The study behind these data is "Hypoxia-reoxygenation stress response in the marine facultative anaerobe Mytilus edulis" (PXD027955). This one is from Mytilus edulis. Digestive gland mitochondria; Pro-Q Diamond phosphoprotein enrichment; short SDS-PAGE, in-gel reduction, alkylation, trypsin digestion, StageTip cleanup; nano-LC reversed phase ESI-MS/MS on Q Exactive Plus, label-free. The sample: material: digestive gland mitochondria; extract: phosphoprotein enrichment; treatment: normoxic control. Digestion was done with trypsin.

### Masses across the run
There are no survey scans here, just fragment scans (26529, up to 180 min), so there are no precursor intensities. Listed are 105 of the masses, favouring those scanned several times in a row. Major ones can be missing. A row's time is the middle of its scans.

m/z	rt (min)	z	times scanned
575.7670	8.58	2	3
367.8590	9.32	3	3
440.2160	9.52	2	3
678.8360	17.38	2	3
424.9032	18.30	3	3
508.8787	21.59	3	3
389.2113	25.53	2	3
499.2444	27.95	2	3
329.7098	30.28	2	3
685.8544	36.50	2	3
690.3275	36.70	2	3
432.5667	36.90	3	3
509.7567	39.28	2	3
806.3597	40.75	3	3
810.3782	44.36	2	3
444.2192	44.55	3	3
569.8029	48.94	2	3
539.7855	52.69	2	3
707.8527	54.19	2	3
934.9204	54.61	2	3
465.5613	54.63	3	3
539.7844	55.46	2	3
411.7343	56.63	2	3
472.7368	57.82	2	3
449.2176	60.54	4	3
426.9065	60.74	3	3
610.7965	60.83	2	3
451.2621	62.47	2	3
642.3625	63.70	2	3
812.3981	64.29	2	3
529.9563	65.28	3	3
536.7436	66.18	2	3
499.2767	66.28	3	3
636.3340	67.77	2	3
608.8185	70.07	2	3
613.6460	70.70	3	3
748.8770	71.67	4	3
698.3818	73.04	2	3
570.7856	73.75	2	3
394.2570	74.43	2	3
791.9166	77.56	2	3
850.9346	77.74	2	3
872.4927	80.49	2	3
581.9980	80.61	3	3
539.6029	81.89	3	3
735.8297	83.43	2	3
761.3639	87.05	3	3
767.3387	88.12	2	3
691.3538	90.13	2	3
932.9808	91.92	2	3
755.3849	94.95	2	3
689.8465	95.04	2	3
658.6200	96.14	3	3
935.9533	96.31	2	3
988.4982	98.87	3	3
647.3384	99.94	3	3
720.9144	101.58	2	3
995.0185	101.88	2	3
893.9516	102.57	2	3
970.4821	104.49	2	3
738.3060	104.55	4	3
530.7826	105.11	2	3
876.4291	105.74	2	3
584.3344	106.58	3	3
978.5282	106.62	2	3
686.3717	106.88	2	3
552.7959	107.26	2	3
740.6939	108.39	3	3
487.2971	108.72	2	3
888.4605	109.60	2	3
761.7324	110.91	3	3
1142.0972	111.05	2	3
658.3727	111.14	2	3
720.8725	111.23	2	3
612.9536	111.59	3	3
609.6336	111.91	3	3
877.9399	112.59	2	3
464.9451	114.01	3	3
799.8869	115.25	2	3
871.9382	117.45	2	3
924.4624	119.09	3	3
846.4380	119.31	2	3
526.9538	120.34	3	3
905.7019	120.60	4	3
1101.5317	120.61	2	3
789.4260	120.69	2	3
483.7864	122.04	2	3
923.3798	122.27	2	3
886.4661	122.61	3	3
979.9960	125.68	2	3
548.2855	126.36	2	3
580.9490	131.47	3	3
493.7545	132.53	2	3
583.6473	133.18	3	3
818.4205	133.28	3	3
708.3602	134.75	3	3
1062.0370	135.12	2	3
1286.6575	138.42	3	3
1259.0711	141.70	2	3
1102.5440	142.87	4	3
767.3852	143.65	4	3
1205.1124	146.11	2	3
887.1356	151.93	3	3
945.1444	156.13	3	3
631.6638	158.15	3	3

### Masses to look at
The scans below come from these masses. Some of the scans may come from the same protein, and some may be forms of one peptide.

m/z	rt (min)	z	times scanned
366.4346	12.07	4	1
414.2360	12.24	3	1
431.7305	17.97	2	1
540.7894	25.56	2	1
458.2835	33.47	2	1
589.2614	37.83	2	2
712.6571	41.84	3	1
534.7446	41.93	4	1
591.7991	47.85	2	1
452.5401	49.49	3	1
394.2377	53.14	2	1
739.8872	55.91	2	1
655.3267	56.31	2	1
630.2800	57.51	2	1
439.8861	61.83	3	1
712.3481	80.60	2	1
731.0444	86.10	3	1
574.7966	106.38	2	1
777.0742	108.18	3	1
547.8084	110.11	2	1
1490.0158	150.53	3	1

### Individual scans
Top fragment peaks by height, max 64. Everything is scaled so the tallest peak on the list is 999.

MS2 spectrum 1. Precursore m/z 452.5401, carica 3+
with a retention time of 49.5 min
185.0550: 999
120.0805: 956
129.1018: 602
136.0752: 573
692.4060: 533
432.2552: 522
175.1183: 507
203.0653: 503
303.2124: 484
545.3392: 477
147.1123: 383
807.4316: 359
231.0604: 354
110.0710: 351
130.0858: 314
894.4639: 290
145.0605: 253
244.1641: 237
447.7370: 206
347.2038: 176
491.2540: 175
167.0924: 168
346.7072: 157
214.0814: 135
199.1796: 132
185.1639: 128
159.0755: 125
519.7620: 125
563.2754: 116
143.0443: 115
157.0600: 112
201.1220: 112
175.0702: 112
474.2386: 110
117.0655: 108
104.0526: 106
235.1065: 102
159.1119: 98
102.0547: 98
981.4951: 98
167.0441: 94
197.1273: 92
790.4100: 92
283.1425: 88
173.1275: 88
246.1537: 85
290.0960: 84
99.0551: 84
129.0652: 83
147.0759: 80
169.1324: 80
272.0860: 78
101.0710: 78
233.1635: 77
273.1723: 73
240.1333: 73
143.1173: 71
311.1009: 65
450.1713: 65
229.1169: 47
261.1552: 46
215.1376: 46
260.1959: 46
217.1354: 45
Hits:
1. DDSGSSDFIEKR (prob. 99%)
Protein: Sorting nexin-2 (MEDL_19186, A0A8S3R6G4)
Peak assignments: 102.0547 [Imm-E]; 117.0655 [int(SG-CO)]; 120.0805 [Imm-F]; 145.0605 [int(SG)]; 147.0759 [int(SS-CO)]; 157.0600 [int(SS-H2O)]; 175.0702 [int(SS)]; 175.1183 [y1]; 203.0653 [a2]; 231.0604 [b2]; 273.1723 [y4++]; 290.0960 [a3]; 303.2124 [y2]; 346.7072 [y5++]; 432.2552 [y3]; 447.7370 [y7++]; 491.2540 [y8++]; 519.7620 [y9++]; 545.3392 [y4]; 563.2754 [y10++]; 692.4060 [y5]; 790.4100 [y6-NH3]; 807.4316 [y6]; 894.4639 [y7]; 981.4951 [y8]

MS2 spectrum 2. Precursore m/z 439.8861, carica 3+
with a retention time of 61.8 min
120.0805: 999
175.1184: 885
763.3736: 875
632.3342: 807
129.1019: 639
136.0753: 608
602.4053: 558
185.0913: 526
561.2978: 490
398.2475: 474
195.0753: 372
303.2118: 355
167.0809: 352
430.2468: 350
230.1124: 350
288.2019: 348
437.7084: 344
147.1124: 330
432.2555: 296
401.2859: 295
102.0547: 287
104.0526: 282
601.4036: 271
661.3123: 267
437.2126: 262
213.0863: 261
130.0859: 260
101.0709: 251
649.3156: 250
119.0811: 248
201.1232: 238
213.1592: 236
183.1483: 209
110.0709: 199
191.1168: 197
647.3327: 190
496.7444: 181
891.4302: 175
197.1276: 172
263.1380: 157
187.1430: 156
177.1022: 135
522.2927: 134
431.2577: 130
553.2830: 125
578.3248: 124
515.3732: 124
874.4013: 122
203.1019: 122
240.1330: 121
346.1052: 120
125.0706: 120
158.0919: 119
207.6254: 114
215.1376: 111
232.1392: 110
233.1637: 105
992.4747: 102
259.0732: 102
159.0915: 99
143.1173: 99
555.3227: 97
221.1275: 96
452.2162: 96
Hits:
1. DPLTQMAEEKR (prob. 99%)
Protein: SEPT7 (MEDL_45425, A0A8S3TVI5)
Peak assignments: 101.0709 [Imm-Q]; 102.0547 [Imm-E]; 104.0526 [Imm-M]; 158.0919 [y1-NH3]; 175.1184 [y1]; 185.0913 [a2]; 195.0753 [b2-H2O]; 207.6254 [y3-H2O++]; 213.0863 [b2]; 303.2118 [y2]; 432.2555 [y3]; 437.2126 [y7-H2O++]; 437.7084 [y7-NH3++]; 496.7444 [y8++]; 553.2830 [y9++]; 561.2978 [y4]; 632.3342 [y5]; 763.3736 [y6]; 874.4013 [y7-NH3]; 891.4302 [y7]; 992.4747 [y8]

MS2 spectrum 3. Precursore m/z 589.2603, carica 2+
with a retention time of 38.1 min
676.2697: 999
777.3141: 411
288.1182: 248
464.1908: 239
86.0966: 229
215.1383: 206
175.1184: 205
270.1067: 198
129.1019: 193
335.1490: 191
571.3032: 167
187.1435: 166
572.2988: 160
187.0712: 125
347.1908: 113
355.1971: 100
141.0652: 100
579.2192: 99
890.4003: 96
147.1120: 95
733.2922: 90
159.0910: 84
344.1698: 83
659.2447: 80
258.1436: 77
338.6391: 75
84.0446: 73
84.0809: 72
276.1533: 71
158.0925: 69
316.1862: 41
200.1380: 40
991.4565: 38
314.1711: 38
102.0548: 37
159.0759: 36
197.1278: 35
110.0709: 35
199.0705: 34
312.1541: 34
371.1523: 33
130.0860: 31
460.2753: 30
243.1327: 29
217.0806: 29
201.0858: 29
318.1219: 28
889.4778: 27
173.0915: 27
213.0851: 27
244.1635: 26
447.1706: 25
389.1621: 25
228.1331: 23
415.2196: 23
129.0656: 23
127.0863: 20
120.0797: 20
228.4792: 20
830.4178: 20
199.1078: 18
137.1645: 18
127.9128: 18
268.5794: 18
Hits:
1. ADTLTPDEC(cam)R (prob. 99%)
Protein: SEPT7 (MEDL_45425, A0A8S3TVI5)
Peak assignments: 84.0446 [Imm-E-H2O]; 86.0966 [Imm-L/I]; 102.0548 [Imm-E]; 158.0925 [y1-NH3]; 159.0759 [a2]; 175.1184 [y1]; 187.0712 [b2]; 187.1435 [int(TL-CO)]; 197.1278 [int(TL-H2O)]; 199.0705 [int(DT-H2O)]; 199.1078 [int(TP)]; 213.0851 [int(PD)]; 215.1383 [int(TL)]; 217.0806 [int(DT)]; 270.1067 [b3-H2O]; 288.1182 [b3]; 316.1862 [int(TLT)]; 318.1219 [y2-NH3]; 335.1490 [y2]; 338.6391 [y5++]; 389.1621 [y6++]; 464.1908 [y3]; 579.2192 [y4]; 659.2447 [y5-NH3]; 676.2697 [y5]; 777.3141 [y6]; 890.4003 [y7]; 991.4565 [y8]

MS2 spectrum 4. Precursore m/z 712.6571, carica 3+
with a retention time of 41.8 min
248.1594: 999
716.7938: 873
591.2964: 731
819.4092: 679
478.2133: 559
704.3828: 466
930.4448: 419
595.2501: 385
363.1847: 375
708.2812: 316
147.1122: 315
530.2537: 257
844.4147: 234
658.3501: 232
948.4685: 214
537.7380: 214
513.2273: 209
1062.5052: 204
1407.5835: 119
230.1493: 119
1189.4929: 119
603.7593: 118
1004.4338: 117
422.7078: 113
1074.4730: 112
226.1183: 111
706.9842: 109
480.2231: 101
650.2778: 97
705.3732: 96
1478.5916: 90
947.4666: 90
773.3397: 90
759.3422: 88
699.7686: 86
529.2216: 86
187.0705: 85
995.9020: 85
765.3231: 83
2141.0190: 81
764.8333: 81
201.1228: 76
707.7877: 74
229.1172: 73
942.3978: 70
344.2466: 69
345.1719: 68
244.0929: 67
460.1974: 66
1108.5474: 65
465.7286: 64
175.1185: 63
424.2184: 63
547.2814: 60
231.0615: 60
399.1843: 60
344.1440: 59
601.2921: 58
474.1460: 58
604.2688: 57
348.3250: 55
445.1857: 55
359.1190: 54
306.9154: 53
Hits:
1. KGETNKADDDDQDIIDDTK (prob. 99%)
Protein: Thioredoxin-related transmembrane protein 1,Thioredoxin-related transmembrane protein 4 (MEDL_69172, A0A8S3VL69)
Peak assignments: 147.1122 [y1]; 187.0705 [int(GE)]; 201.1228 [int(DI-CO)]; 229.1172 [int(DI)]; 230.1493 [y2-H2O]; 231.0615 [int(DD)]; 244.0929 [int(DQ)]; 248.1594 [y2]; 344.1440 [int(IDD)]; 345.1719 [y3-H2O]; 359.1190 [int(DDQ)]; 363.1847 [y3]; 399.1843 [b4-NH3]; 422.7078 [b8++]; 460.1974 [y4-H2O]; 465.7286 [y8-NH3++]; 474.1460 [int(DDDQ)]; 478.2133 [y4]; 480.2231 [b9++]; 513.2273 [b5-NH3]; 529.2216 [b10-NH3++]; 530.2537 [b5]; 537.7380 [b10++]; 591.2964 [y5]; 595.2501 [b11++]; 650.2778 [b12-H2O++]; 658.3501 [b6]; 704.3828 [y6]; 706.9842 [parent-NH3+++]; 707.7877 [b13-H2O++]; 708.2812 [b13-NH3++]; 716.7938 [b13++]; 773.3397 [b14++]; 819.4092 [y7]; 844.4147 [b8]; 930.4448 [y8-NH3]; 947.4666 [y8]; 1004.4338 [y18++]; 1062.5052 [y9]; 1074.4730 [b10]; 1189.4929 [b11]; 1407.5835 [y12]

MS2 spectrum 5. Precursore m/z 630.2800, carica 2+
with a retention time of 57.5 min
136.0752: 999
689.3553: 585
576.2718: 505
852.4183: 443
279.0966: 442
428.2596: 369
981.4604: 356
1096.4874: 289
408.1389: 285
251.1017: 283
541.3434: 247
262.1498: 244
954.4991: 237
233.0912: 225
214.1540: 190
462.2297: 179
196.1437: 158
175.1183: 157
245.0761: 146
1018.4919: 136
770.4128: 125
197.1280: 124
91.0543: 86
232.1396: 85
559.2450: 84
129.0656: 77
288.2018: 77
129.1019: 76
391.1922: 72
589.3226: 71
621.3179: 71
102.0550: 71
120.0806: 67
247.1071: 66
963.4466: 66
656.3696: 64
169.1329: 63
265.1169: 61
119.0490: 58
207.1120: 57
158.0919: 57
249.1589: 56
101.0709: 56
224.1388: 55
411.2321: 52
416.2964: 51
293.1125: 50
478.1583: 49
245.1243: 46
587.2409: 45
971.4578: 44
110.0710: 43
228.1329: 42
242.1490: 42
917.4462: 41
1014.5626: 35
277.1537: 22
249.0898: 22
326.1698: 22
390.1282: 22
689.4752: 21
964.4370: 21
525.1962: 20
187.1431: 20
Hits:
1. YDEYLNAESR (prob. 99%)
Protein: SEPT7 (MEDL_45425, A0A8S3TVI5)
Peak assignments: 102.0550 [Imm-E]; 136.0752 [Imm-Y]; 158.0919 [y1-NH3]; 175.1183 [y1]; 228.1329 [int(LN)]; 245.0761 [int(DE)]; 245.1243 [y2-NH3]; 249.1589 [int(YL-CO)]; 251.1017 [a2]; 262.1498 [y2]; 265.1169 [int(EY-CO)]; 277.1537 [int(YL)]; 279.0966 [b2]; 293.1125 [int(EY)]; 390.1282 [b3-H2O]; 391.1922 [y3]; 408.1389 [b3]; 462.2297 [y4]; 559.2450 [y5-NH3]; 576.2718 [y5]; 689.3553 [y6]; 852.4183 [y7]; 963.4466 [y8-H2O]; 964.4370 [y8-NH3]; 981.4604 [y8]; 1096.4874 [y9]

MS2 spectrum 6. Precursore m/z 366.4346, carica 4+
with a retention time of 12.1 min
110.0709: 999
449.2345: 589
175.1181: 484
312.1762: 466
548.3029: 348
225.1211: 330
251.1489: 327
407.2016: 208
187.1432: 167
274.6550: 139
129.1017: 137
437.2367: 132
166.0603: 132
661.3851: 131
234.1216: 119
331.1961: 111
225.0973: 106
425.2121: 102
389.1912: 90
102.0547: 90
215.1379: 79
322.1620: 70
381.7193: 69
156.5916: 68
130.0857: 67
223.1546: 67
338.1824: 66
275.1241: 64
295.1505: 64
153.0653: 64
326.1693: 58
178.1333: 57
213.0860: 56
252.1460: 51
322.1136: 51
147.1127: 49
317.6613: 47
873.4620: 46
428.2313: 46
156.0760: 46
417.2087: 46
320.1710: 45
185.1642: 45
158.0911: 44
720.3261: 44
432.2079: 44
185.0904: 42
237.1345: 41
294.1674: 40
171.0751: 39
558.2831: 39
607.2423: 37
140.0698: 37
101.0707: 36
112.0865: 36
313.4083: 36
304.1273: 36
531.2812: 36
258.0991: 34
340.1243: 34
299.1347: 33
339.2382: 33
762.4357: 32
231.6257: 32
Hits:
1. LHSSM(ox)ETLVHHR (prob. 99%)
Protein: Sorting nexin-2 (MEDL_19186, A0A8S3R6G4)
Peak assignments: 102.0547 [Imm-E]; 110.0709 [Imm-H]; 112.0865 [Imm-R-NH3]; 156.5916 [y2++]; 158.0911 [y1-NH3]; 175.1181 [y1]; 187.1432 [int(TL-CO)]; 215.1379 [int(TL)]; 223.1546 [a2]; 225.0973 [int(HS)]; 225.1211 [y3++]; 237.1345 [int(VH)]; 251.1489 [b2]; 274.6550 [y4++]; 275.1241 [int(HH)]; 294.1674 [y2-H2O]; 295.1505 [y2-NH3]; 312.1762 [y2]; 320.1710 [b3-H2O]; 331.1961 [y5++]; 338.1824 [b3]; 381.7193 [y6++]; 407.2016 [b4-H2O]; 425.2121 [b4]; 432.2079 [y3-NH3]; 437.2367 [y7-H2O++]; 449.2345 [y3]; 531.2812 [y4-NH3]; 548.3029 [y4]; 661.3851 [y5]; 762.4357 [y6]; 873.4620 [y7-H2O]

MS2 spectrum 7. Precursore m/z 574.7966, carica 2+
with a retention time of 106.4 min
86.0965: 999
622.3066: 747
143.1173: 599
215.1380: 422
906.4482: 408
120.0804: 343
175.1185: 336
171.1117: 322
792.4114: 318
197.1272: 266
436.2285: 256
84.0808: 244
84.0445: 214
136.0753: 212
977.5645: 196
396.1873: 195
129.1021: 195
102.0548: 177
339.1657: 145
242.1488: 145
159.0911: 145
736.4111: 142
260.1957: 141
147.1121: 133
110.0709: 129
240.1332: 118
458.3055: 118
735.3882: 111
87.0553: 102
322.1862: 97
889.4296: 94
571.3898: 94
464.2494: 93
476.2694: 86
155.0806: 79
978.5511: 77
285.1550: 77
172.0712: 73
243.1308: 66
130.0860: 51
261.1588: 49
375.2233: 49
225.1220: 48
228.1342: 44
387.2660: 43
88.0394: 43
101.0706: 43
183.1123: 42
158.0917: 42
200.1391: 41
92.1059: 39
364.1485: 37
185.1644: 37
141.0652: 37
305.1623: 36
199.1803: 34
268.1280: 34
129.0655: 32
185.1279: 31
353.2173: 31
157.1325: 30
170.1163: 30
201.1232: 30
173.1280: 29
Hits:
1. ELNGLWNFR (prob. 99%)
Protein: Beta-glucuronidase (MEDL_20161, A0A8S3RL32)
Peak assignments: 84.0445 [Imm-E-H2O]; 86.0965 [Imm-L/I]; 87.0553 [Imm-N]; 102.0548 [a1]; 120.0804 [Imm-F]; 143.1173 [int(GL-CO)]; 158.0917 [y1-NH3]; 159.0911 [Imm-W]; 171.1117 [int(GL)]; 172.0712 [int(NG)]; 175.1185 [y1]; 200.1391 [int(LN-CO)]; 215.1380 [a2]; 225.1220 [b2-H2O]; 228.1342 [int(LN)]; 243.1308 [b2]; 285.1550 [int(LNG)]; 305.1623 [y2-NH3]; 322.1862 [y2]; 339.1657 [b3-H2O]; 396.1873 [b4-H2O]; 436.2285 [y3]; 622.3066 [y4]; 735.3882 [y5]; 792.4114 [y6]; 889.4296 [y7-NH3]; 906.4482 [y7]

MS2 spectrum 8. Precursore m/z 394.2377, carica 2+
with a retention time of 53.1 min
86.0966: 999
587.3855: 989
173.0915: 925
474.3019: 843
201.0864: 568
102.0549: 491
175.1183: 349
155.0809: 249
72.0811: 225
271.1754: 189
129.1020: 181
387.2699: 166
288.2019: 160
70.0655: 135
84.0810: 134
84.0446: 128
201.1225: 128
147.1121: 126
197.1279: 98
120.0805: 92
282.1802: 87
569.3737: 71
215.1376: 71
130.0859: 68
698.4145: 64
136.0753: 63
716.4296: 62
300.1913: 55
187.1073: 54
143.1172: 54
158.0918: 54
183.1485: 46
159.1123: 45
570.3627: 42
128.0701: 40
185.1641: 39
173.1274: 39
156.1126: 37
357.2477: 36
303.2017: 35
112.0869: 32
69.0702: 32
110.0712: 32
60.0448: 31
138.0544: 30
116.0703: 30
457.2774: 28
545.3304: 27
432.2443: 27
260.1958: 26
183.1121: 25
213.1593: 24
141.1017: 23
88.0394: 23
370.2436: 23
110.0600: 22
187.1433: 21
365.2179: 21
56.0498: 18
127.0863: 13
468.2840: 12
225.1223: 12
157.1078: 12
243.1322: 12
Hits:
1. AELSVLR (prob. 99%)
Protein: Sorting nexin-2 (MEDL_19186, A0A8S3R6G4)
Peak assignments: 60.0448 [Imm-S]; 72.0811 [Imm-V]; 84.0446 [Imm-E-H2O]; 86.0966 [Imm-L/I]; 102.0549 [Imm-E]; 112.0869 [Imm-R-NH3]; 157.1078 [y1-H2O]; 158.0918 [y1-NH3]; 159.1123 [int(SV-CO)]; 173.0915 [a2]; 173.1274 [int(LS-CO)]; 175.1183 [y1]; 183.1121 [int(LS-H2O)]; 185.1641 [int(VL-CO)]; 187.1073 [int(SV)]; 201.0864 [b2]; 201.1225 [int(LS)]; 213.1593 [int(VL)]; 215.1376 [int(EL-CO)]; 225.1223 [int(EL-H2O)]; 243.1322 [int(EL)]; 271.1754 [y2-NH3]; 282.1802 [int(LSV-H2O)]; 288.2019 [y2]; 300.1913 [int(LSV)]; 370.2436 [y3-NH3]; 387.2699 [y3]; 457.2774 [y4-NH3]; 474.3019 [y4]; 569.3737 [y5-H2O]; 570.3627 [y5-NH3]; 587.3855 [y5]; 698.4145 [y6-H2O]; 716.4296 [y6]

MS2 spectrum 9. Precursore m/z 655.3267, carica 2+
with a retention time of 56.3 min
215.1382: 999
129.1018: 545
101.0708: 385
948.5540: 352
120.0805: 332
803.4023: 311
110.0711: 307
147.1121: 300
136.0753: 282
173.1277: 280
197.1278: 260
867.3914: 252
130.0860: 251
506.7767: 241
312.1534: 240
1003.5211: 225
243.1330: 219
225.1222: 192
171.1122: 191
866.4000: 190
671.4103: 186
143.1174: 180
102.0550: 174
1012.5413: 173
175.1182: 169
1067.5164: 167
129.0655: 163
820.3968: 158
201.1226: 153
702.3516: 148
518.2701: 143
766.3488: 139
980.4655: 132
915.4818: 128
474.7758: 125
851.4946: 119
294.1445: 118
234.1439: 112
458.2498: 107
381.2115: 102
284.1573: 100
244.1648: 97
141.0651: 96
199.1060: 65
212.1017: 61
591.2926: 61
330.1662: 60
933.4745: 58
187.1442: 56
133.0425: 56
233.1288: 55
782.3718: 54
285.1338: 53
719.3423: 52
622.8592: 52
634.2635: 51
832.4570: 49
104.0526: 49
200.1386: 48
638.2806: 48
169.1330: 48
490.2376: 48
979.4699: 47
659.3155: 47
Hits:
1. ELSLTTM(ox)HFSK (prob. 99%)
Protein: Sorting nexin-2 (MEDL_19186, A0A8S3R6G4)
Peak assignments: 102.0550 [a1]; 104.0526 [Imm-M]; 110.0711 [Imm-H]; 120.0805 [Imm-F]; 129.1018 [y1-H2O]; 130.0860 [y1-NH3]; 147.1121 [y1]; 215.1382 [a2]; 225.1222 [b2-H2O]; 234.1439 [y2]; 243.1330 [b2]; 312.1534 [b3-H2O]; 330.1662 [b3]; 381.2115 [y3]; 518.2701 [y4]; 702.3516 [y6-CH4SO]; 766.3488 [y6]; 803.4023 [y7-CH4SO]; 867.3914 [y7]; 1003.5211 [y9-CH4SO]; 1067.5164 [y9]

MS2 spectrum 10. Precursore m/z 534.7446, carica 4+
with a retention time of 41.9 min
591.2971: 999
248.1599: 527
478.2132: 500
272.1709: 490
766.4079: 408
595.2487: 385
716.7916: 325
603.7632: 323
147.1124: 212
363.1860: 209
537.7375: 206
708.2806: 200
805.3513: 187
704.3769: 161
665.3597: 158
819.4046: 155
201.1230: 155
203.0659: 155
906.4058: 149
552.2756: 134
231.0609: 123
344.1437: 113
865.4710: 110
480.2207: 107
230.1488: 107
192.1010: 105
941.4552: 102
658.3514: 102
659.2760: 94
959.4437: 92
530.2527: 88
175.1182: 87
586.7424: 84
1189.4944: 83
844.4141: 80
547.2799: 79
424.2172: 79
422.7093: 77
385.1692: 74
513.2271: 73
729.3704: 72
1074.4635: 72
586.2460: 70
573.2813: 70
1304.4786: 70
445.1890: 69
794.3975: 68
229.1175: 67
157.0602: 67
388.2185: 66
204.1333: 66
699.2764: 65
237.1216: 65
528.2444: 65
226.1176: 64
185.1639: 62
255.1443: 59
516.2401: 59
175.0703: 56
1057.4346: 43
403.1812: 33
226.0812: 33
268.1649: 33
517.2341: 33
The same neutral mass as scan 4, at another charge and at about the same time. Recurring here: that scan's b13++, y1, y2, y3, y4, y5, y6 and y7.
Hits:
1. KGETNKADDDDQDIIDDTK (prob. 99%)
Protein: Thioredoxin-related transmembrane protein 1,Thioredoxin-related transmembrane protein 4 (MEDL_69172, A0A8S3VL69)
Peak assignments: 147.1124 [y1]; 201.1230 [int(DI-CO)]; 203.0659 [int(DD-CO)]; 229.1175 [int(DI)]; 230.1488 [y2-H2O]; 231.0609 [int(DD)]; 248.1599 [y2]; 344.1437 [int(IDD)]; 363.1860 [y3]; 422.7093 [b8++]; 445.1890 [int(IDDT)]; 478.2132 [y4]; 480.2207 [b9++]; 513.2271 [b5-NH3]; 530.2527 [b5]; 537.7375 [b10++]; 573.2813 [y5-H2O]; 586.2460 [b11-H2O++]; 586.7424 [b11-NH3++]; 591.2971 [y5]; 595.2487 [b11++]; 658.3514 [b6]; 659.2760 [b12++]; 704.3769 [y6]; 708.2806 [b13-NH3++]; 716.7916 [b13++]; 819.4046 [y7]; 844.4141 [b8]; 959.4437 [b9]; 1057.4346 [b10-NH3]; 1074.4635 [b10]; 1189.4944 [b11]

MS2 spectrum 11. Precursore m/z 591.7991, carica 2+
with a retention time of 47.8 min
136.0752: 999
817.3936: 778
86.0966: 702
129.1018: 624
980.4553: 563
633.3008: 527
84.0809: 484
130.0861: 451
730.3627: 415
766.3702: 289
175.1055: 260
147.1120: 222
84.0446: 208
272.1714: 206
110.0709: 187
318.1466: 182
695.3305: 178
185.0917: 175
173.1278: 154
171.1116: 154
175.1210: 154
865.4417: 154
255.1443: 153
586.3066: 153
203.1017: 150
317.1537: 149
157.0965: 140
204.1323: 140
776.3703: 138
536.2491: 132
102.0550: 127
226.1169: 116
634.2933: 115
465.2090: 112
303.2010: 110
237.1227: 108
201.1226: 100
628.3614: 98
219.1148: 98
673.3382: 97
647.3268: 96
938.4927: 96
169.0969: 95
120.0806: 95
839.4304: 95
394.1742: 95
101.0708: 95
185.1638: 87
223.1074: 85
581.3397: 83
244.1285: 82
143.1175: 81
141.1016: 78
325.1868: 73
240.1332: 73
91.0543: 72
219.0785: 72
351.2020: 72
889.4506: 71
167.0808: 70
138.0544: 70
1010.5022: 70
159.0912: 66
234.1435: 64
Hits:
1. VAM(ox)VAGYGDVGK (prob. 90%)
Protein: Adenosylhomocysteinase (MEDL_3102, A0A8S3PV29)
Peak assignments: 84.0809 [Imm-K-NH3]; 129.1018 [y1-H2O]; 130.0861 [y1-NH3]; 136.0752 [Imm-Y]; 143.1175 [a2]; 147.1120 [y1]; 171.1116 [b2]; 204.1323 [y2]; 303.2010 [y3]; 318.1466 [b3]; 695.3305 [y7]; 766.3702 [y8]; 865.4417 [y9]

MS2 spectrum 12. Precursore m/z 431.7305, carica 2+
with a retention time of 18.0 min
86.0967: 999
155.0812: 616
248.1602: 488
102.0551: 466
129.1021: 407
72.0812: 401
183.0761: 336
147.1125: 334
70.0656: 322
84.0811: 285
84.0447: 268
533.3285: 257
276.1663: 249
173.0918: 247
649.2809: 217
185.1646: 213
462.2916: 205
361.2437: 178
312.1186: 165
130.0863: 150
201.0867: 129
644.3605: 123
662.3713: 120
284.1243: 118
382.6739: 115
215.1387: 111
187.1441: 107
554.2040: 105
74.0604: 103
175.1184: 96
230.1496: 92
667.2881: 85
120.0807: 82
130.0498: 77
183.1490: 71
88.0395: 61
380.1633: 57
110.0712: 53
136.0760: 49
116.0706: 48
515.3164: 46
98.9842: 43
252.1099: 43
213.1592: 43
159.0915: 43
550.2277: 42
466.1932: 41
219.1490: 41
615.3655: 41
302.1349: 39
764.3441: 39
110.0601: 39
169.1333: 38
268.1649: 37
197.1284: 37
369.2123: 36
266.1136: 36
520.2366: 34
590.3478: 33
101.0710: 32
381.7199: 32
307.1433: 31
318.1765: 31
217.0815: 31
Hits:
1. EAEATLTK (prob. 99%)
Protein: Sorting nexin-2 (MEDL_19186, A0A8S3R6G4)
Peak assignments: 74.0604 [Imm-T]; 84.0447 [Imm-E-H2O]; 84.0811 [Imm-K-NH3]; 86.0967 [Imm-L/I]; 102.0551 [a1]; 129.1021 [y1-H2O]; 130.0863 [y1-NH3]; 147.1125 [y1]; 173.0918 [a2]; 183.0761 [b2-H2O]; 187.1441 [int(TL-CO)]; 197.1284 [int(TL-H2O)]; 201.0867 [b2]; 215.1387 [int(TL)]; 230.1496 [y2-H2O]; 248.1602 [y2]; 302.1349 [a3]; 312.1186 [b3-H2O]; 361.2437 [y3]; 462.2916 [y4]; 515.3164 [y5-H2O]; 533.3285 [y5]; 644.3605 [y6-H2O]; 662.3713 [y6]

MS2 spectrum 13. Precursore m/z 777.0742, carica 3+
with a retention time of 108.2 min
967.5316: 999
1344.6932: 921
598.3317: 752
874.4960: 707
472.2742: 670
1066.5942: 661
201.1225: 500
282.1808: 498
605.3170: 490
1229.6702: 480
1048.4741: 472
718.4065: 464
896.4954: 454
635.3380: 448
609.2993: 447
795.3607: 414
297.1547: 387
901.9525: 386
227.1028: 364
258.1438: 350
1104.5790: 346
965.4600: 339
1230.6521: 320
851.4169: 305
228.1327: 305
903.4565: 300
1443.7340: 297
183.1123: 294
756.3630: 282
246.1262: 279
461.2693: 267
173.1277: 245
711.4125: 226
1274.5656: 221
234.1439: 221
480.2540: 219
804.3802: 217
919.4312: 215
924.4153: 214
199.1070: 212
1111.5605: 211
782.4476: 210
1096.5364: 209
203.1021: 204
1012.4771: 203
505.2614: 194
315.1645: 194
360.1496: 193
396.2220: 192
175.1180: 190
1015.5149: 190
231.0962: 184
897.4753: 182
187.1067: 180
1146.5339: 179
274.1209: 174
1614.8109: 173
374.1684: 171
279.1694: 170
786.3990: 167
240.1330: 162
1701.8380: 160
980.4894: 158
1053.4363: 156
Hits:
1. ISVAGVTSGNVDYVANAIHQVSK (prob. 99%)
Protein: Aspartate aminotransferase (MEDL_18267, A0A8S3R3X9)
Peak assignments: 173.1277 [a2]; 183.1123 [b2-H2O]; 187.1067 [int(SV)]; 201.1225 [b2]; 228.1327 [int(QV)]; 234.1439 [y2]; 240.1330 [int(SVA-H2O)]; 258.1438 [int(SVA)]; 282.1808 [b3-H2O]; 297.1547 [int(QVS-H2O)]; 315.1645 [int(QVS)]; 360.1496 [int(TSGN)]; 461.2693 [y4]; 598.3317 [y5]; 711.4125 [y6]; 782.4476 [y7]; 851.4169 [y16++]; 896.4954 [y8]; 901.9525 [y17++]; 967.5316 [y9]; 1015.5149 [y20++]; 1066.5942 [y10]; 1229.6702 [y11]; 1344.6932 [y12]; 1443.7340 [y13]; 1614.8109 [y15]; 1701.8380 [y16]

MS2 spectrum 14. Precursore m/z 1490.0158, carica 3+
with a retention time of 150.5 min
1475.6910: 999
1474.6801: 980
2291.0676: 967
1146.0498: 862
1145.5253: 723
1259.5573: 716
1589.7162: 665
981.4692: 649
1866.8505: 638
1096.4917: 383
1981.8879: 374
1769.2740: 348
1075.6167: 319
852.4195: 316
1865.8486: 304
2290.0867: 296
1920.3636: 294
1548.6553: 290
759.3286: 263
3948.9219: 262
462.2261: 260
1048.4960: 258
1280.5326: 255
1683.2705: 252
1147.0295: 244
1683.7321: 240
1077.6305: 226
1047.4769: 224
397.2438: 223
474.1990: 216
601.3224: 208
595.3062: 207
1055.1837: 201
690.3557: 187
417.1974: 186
Relative to scan 5, the neutral mass is about 3208.48 Da heavier. Shared peaks include that scan's y4, y7, y8 and y9.
Hits:
1. LTTVDTPGFGDAVDNSNC(cam)WQPVIDYIDSKYDEYLNAESR (prob. 90%)
Protein: SEPT7 (MEDL_45425, A0A8S3TVI5)
Peak assignments: 397.2438 [b4-H2O]; 417.1974 [int(TTVD)]; 462.2261 [y4]; 474.1990 [int(PGFGD)]; 852.4195 [y7]; 981.4692 [y8]; 1047.4769 [y17++]; 1096.4917 [y9]; 1145.5253 [y19++]; 1259.5573 [y10]; 1474.6801 [y12]; 1475.6910 [y12 isotope]; 1589.7162 [y13]; 1865.8486 [y15]; 1866.8505 [y15 isotope]; 2290.0867 [y19]

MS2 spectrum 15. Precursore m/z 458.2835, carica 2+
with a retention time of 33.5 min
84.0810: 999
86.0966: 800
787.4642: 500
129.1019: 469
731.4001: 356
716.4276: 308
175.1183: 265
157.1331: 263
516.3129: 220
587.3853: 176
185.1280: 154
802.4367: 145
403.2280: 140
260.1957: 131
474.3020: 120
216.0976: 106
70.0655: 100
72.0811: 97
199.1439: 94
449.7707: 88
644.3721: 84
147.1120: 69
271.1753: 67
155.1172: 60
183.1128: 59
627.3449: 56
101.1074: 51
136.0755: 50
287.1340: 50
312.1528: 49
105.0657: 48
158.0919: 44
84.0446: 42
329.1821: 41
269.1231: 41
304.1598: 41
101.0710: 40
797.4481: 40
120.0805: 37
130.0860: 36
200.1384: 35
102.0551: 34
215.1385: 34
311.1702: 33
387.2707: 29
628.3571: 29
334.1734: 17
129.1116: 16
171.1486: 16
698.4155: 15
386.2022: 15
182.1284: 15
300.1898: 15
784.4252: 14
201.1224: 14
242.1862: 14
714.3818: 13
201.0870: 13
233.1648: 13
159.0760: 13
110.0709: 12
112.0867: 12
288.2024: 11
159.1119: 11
Relative to scan 8, this peptide measures about 128.09 Da heavier. The peaks in common include that scan's y1, y2, y3, y4, y5 and y6. Moved by the same mass: scan 8's b2 to 329.1821 (b3 here).
Hits:
1. KAELSVLR (prob. 99%)
Protein: Sorting nexin-2 (MEDL_19186, A0A8S3R6G4)
Peak assignments: 72.0811 [Imm-V]; 84.0446 [Imm-E-H2O]; 84.0810 [Imm-K-NH3]; 86.0966 [Imm-L/I]; 101.1074 [a1]; 102.0551 [Imm-E]; 112.0867 [Imm-R-NH3]; 129.1116 [Imm-R]; 158.0919 [y1-NH3]; 175.1183 [y1]; 182.1284 [b2-H2O]; 183.1128 [b2-NH3]; 200.1384 [b2]; 201.0870 [int(AE)]; 201.1224 [int(LS)]; 271.1753 [y2-NH3]; 288.2024 [y2]; 300.1898 [int(LSV)]; 311.1702 [b3-H2O]; 312.1528 [b3-NH3]; 329.1821 [b3]; 387.2707 [y3]; 449.7707 [parent-NH3++]; 474.3020 [y4]; 587.3853 [y5]; 698.4155 [y6-H2O]; 716.4276 [y6]; 787.4642 [y7]
Likely interfering peptide: LASQIVER (2+, m/z 458.27): 185.1280 [b2]; 304.1598 [y2]; 403.2280 [y3]; 516.3129 [y4]; 644.3721 [y5]; 731.4001 [y6]; 802.4367 [y7]

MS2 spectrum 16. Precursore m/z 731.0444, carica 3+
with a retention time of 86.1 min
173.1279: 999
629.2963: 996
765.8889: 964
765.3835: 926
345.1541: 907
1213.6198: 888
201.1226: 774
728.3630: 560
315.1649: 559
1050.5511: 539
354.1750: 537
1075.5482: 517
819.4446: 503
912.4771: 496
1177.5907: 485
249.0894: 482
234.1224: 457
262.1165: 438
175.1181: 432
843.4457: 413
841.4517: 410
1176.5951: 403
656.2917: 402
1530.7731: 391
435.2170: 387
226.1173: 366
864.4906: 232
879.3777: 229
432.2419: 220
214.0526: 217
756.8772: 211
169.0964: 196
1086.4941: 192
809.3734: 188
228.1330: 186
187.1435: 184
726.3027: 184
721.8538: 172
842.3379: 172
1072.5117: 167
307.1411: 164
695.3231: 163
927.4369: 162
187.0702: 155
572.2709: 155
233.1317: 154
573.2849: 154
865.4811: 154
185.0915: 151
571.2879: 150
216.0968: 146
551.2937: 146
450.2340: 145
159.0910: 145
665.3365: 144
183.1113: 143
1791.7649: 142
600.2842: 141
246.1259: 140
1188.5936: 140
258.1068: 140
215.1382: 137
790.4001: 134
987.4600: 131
Hits:
1. SINFTVPAGQTYALVGHSGSGK (prob. 99%)
Protein: ATP-binding cassette sub-family B member 6 (MEDL_62644, A0A8S3V123)
Peak assignments: 173.1279 [a2]; 183.1113 [b2-H2O]; 201.1226 [b2]; 226.1173 [int(PAG)]; 315.1649 [b3]; 354.1750 [int(PAGQ)]; 435.2170 [y5]; 572.2709 [y6]; 629.2963 [y7]; 728.3630 [y8]; 756.8772 [y16-NH3++]; 765.3835 [y16++]; 765.8889 [y16++ isotope]; 841.4517 [y9]; 912.4771 [y10]; 1075.5482 [y11]; 1176.5951 [y12]; 1177.5907 [y12 isotope]

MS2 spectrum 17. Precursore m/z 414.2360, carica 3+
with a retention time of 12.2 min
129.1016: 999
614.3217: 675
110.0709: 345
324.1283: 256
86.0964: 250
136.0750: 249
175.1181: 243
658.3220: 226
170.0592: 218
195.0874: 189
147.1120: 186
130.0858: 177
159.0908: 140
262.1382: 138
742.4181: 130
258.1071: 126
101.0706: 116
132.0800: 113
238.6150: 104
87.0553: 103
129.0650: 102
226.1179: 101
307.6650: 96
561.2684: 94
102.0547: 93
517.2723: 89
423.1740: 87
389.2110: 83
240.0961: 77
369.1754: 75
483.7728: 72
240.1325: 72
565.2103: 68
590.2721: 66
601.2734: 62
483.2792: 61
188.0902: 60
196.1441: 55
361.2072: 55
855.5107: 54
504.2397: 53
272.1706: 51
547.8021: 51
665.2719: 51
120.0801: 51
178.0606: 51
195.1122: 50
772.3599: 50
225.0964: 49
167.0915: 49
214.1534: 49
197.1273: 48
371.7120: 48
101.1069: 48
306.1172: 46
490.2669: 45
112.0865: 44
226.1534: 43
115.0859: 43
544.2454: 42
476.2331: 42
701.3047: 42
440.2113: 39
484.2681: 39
Hits:
1. KEQIKPQVDR (prob. 90%)
Protein: Adenosylhomocysteinase (MEDL_3102, A0A8S3PV29)
Peak assignments: 86.0964 [Imm-L/I]; 101.0706 [Imm-Q]; 101.1069 [a1]; 102.0547 [Imm-E]; 112.0865 [Imm-R-NH3]; 175.1181 [y1]; 195.1122 [y3++]; 240.1325 [b2-H2O]; 307.6650 [y5++]; 369.1754 [b3-NH3]; 371.7120 [y6++]; 389.2110 [y3]; 440.2113 [int(PQVD)]; 483.2792 [y8-H2O++]; 483.7728 [y8-NH3++]; 517.2723 [y4]; 547.8021 [y9-H2O++]; 614.3217 [y5]; 742.4181 [y6]; 855.5107 [y7]

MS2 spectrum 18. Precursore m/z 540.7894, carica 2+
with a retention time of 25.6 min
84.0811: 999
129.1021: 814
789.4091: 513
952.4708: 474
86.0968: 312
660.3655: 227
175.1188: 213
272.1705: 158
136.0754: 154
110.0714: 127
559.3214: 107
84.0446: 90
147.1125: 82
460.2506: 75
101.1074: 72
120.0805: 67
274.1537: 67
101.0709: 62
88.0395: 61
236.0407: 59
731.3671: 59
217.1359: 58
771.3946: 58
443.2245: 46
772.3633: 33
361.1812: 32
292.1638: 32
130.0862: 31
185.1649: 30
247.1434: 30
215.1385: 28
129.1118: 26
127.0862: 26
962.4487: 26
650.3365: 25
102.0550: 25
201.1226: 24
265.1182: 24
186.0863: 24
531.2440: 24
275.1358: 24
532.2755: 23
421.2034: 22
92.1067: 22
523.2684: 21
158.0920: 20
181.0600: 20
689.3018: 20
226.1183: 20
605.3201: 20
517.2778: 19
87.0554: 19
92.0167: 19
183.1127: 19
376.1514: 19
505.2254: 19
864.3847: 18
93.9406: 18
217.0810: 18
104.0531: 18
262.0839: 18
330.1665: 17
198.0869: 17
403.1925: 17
Hits:
1. KYETVVGER (prob. 99%)
Protein: ATP-binding cassette sub-family B member 6 (MEDL_62644, A0A8S3V123)
Peak assignments: 84.0446 [Imm-E-H2O]; 84.0811 [Imm-K-NH3]; 101.1074 [a1]; 102.0550 [Imm-E]; 129.1118 [Imm-R]; 136.0754 [Imm-Y]; 158.0920 [y1-NH3]; 175.1188 [y1]; 274.1537 [b2-H2O]; 275.1358 [b2-NH3]; 292.1638 [b2]; 330.1665 [int(ETV)]; 361.1812 [y3]; 403.1925 [b3-H2O]; 421.2034 [b3]; 443.2245 [y4-NH3]; 460.2506 [y4]; 505.2254 [b4-NH3]; 532.2755 [parent-NH3++]; 559.3214 [y5]; 660.3655 [y6]; 771.3946 [y7-H2O]; 789.4091 [y7]; 952.4708 [y8]

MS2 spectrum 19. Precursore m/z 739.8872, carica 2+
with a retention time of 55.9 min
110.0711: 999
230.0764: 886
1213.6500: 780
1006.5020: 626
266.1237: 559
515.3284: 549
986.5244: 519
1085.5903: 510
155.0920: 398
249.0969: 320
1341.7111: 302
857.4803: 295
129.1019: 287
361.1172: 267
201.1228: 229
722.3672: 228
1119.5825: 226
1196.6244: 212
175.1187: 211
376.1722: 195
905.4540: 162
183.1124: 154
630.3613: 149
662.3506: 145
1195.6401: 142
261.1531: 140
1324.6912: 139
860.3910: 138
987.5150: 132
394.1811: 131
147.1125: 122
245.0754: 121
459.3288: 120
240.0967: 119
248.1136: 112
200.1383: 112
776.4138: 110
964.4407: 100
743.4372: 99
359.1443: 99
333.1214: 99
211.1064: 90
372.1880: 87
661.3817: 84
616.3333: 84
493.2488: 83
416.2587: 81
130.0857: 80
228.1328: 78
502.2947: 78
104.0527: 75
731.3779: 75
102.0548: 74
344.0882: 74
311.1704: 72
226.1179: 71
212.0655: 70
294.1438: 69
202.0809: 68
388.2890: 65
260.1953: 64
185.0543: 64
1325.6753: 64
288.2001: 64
Hits:
1. HQQVENLDVQLR (prob. 99%)
Protein: Sorting nexin-2 (MEDL_19186, A0A8S3R6G4)
Peak assignments: 102.0548 [Imm-E]; 110.0711 [Imm-H]; 175.1187 [y1]; 200.1383 [int(QV-CO)]; 228.1328 [int(QV)]; 248.1136 [b2-H2O]; 249.0969 [b2-NH3]; 266.1237 [b2]; 288.2001 [y2]; 376.1722 [b3-H2O]; 394.1811 [b3]; 416.2587 [y3]; 493.2488 [b4]; 515.3284 [y4]; 630.3613 [y5]; 662.3506 [y11-H2O++]; 731.3779 [parent-NH3++]; 743.4372 [y6]; 857.4803 [y7]; 964.4407 [b8]; 986.5244 [y8]; 1085.5903 [y9]; 1195.6401 [y10-H2O]; 1196.6244 [y10-NH3]; 1213.6500 [y10]; 1324.6912 [y11-NH3]; 1341.7111 [y11]
Likely interfering peptide: DNMITEDSDAKLK (2+, m/z 740.35): 147.1125 [y1]; 230.0764 [b2]; 260.1953 [y2]; 361.1172 [b3]; 388.2890 [y3]; 459.3288 [y4]; 661.3817 [y6]; 776.4138 [y7]; 905.4540 [y8]; 1006.5020 [y9]; 1119.5825 [y10]

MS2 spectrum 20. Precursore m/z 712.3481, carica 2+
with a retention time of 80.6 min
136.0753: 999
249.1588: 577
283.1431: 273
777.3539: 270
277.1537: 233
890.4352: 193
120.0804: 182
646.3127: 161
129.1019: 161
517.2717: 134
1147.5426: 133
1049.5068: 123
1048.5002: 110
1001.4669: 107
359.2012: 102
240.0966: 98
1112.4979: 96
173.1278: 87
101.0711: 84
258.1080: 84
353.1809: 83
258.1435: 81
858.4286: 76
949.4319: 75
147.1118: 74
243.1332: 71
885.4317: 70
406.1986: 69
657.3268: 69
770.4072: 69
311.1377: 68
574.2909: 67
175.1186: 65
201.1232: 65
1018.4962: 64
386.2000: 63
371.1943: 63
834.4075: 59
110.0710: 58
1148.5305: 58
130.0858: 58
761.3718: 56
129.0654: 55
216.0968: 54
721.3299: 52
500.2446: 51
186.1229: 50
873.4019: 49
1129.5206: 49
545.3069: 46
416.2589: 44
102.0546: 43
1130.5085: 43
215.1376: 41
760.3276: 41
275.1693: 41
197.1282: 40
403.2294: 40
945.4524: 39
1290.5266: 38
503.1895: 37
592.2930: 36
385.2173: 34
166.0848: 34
Hits:
1. YLEQLMENQQK (prob. 99%)
Protein: Sorting nexin-2 (MEDL_19186, A0A8S3R6G4)
Peak assignments: 101.0711 [Imm-Q]; 102.0546 [Imm-E]; 129.1019 [y1-H2O]; 130.0858 [y1-NH3]; 136.0753 [Imm-Y]; 147.1118 [y1]; 215.1376 [int(LE-CO)]; 240.0966 [int(EQ-H2O)]; 243.1332 [int(LE)]; 249.1588 [a2]; 258.1080 [int(EQ)]; 258.1435 [y2-NH3]; 275.1693 [y2]; 277.1537 [b2]; 353.1809 [int(LEQ-H2O)]; 371.1943 [int(LEQ)]; 385.2173 [y3-H2O]; 386.2000 [y3-NH3]; 403.2294 [y3]; 406.1986 [b3]; 500.2446 [y4-NH3]; 503.1895 [int(MENQ)]; 517.2717 [y4]; 646.3127 [y5]; 760.3276 [y6-NH3]; 777.3539 [y6]; 873.4019 [y7-NH3]; 890.4352 [y7]; 1001.4669 [y8-NH3]; 1018.4962 [y8]; 1129.5206 [y9-H2O]; 1130.5085 [y9-NH3]; 1147.5426 [y9]

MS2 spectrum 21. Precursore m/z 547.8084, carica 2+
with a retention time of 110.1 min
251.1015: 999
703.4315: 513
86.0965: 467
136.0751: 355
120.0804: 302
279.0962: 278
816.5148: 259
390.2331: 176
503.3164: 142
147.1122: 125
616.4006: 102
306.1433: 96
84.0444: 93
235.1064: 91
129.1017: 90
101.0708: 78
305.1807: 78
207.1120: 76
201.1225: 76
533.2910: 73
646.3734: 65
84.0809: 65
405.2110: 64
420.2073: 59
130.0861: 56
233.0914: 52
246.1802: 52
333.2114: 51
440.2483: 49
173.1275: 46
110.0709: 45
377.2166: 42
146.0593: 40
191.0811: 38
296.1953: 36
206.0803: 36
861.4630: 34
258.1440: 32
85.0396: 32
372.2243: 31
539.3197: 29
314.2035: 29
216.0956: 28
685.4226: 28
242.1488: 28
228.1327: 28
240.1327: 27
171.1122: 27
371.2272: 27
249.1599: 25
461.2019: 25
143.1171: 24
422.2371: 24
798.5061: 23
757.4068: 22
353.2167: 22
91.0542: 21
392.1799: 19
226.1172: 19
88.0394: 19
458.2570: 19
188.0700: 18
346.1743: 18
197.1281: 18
Hits:
1. DYISLLGSVK (prob. 99%)
Protein: Sorting nexin-2 (MEDL_19186, A0A8S3R6G4)
Peak assignments: 84.0809 [Imm-K-NH3]; 86.0965 [Imm-L/I]; 88.0394 [a1]; 129.1017 [y1-H2O]; 130.0861 [y1-NH3]; 136.0751 [Imm-Y]; 143.1171 [int(LG-CO)]; 147.1122 [y1]; 171.1122 [int(LG)]; 173.1275 [int(IS-CO)]; 201.1225 [int(IS)]; 240.1327 [int(LGS-H2O)]; 246.1802 [y2]; 251.1015 [a2]; 258.1440 [int(LGS)]; 279.0962 [b2]; 296.1953 [int(ISL-H2O)]; 314.2035 [int(ISL)]; 333.2114 [y3]; 371.2272 [int(SLLG)]; 372.2243 [y4-H2O]; 390.2331 [y4]; 392.1799 [b3]; 461.2019 [b4-H2O]; 503.3164 [y5]; 616.4006 [y6]; 685.4226 [y7-H2O]; 703.4315 [y7]; 798.5061 [y8-H2O]; 816.5148 [y8]

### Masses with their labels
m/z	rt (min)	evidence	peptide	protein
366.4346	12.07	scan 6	LHSSM(ox)ETLVHHR	Sorting nexin-2 (A0A8S3R6G4)
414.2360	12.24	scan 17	KEQIKPQVDR	Adenosylhomocysteinase (A0A8S3PV29)
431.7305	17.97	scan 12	EAEATLTK	Sorting nexin-2 (A0A8S3R6G4)
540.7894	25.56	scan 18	KYETVVGER	ATP-binding cassette sub-family B member 6 (A0A8S3V123)
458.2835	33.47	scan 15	KAELSVLR	Sorting nexin-2 (A0A8S3R6G4)
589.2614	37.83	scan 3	ADTLTPDEC(cam)R	SEPT7 (A0A8S3TVI5)
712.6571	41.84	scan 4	KGETNKADDDDQDIIDDTK	Thioredoxin-related transmembrane protein 1,Thioredoxin-related transmembrane protein 4 (A0A8S3VL69)
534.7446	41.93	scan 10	KGETNKADDDDQDIIDDTK	Thioredoxin-related transmembrane protein 1,Thioredoxin-related transmembrane protein 4 (A0A8S3VL69)
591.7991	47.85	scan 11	VAM(ox)VAGYGDVGK	Adenosylhomocysteinase (A0A8S3PV29)
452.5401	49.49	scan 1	DDSGSSDFIEKR	Sorting nexin-2 (A0A8S3R6G4)
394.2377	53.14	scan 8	AELSVLR	Sorting nexin-2 (A0A8S3R6G4)
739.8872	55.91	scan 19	HQQVENLDVQLR	Sorting nexin-2 (A0A8S3R6G4)
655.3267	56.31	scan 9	ELSLTTM(ox)HFSK	Sorting nexin-2 (A0A8S3R6G4)
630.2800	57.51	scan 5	YDEYLNAESR	SEPT7 (A0A8S3TVI5)
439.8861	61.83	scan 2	DPLTQMAEEKR	SEPT7 (A0A8S3TVI5)
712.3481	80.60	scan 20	YLEQLMENQQK	Sorting nexin-2 (A0A8S3R6G4)
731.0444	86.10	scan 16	SINFTVPAGQTYALVGHSGSGK	ATP-binding cassette sub-family B member 6 (A0A8S3V123)
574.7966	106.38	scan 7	ELNGLWNFR	Beta-glucuronidase (A0A8S3RL32)
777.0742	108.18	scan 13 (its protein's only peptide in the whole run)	ISVAGVTSGNVDYVANAIHQVSK	Aspartate aminotransferase (A0A8S3R3X9) (rests on one peptide)
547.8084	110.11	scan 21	DYISLLGSVK	Sorting nexin-2 (A0A8S3R6G4)
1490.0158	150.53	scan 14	LTTVDTPGFGDAVDNSNC(cam)WQPVIDYIDSKYDEYLNAESR	SEPT7 (A0A8S3TVI5)

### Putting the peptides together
- Scans 1, 6, 8, 9, 12, 15, 19, 20 and 21: 9 peptides of Sorting nexin-2 (MEDL_19186, A0A8S3R6G4). These scans cover residues 147-154, 196-207, 283-294, 296-307, 309-319, 368-377, 392-399 and 466-476 of its 492 residues.
- Scans 2, 3, 5 and 14: 4 peptides of SEPT7 (MEDL_45425, A0A8S3TVI5). These scans cover residues 300-338, 387-396 and 523-533 of its 625 residues.
- Scans 11 and 17: 2 peptides of Adenosylhomocysteinase (MEDL_3102, A0A8S3PV29). These scans cover residues 216-227 and 319-328 of its 433 residues.
- Scans 16 and 18: 2 peptides of ATP-binding cassette sub-family B member 6 (MEDL_62644, A0A8S3V123). These scans cover residues 603-624 and 710-718 of its 841 residues.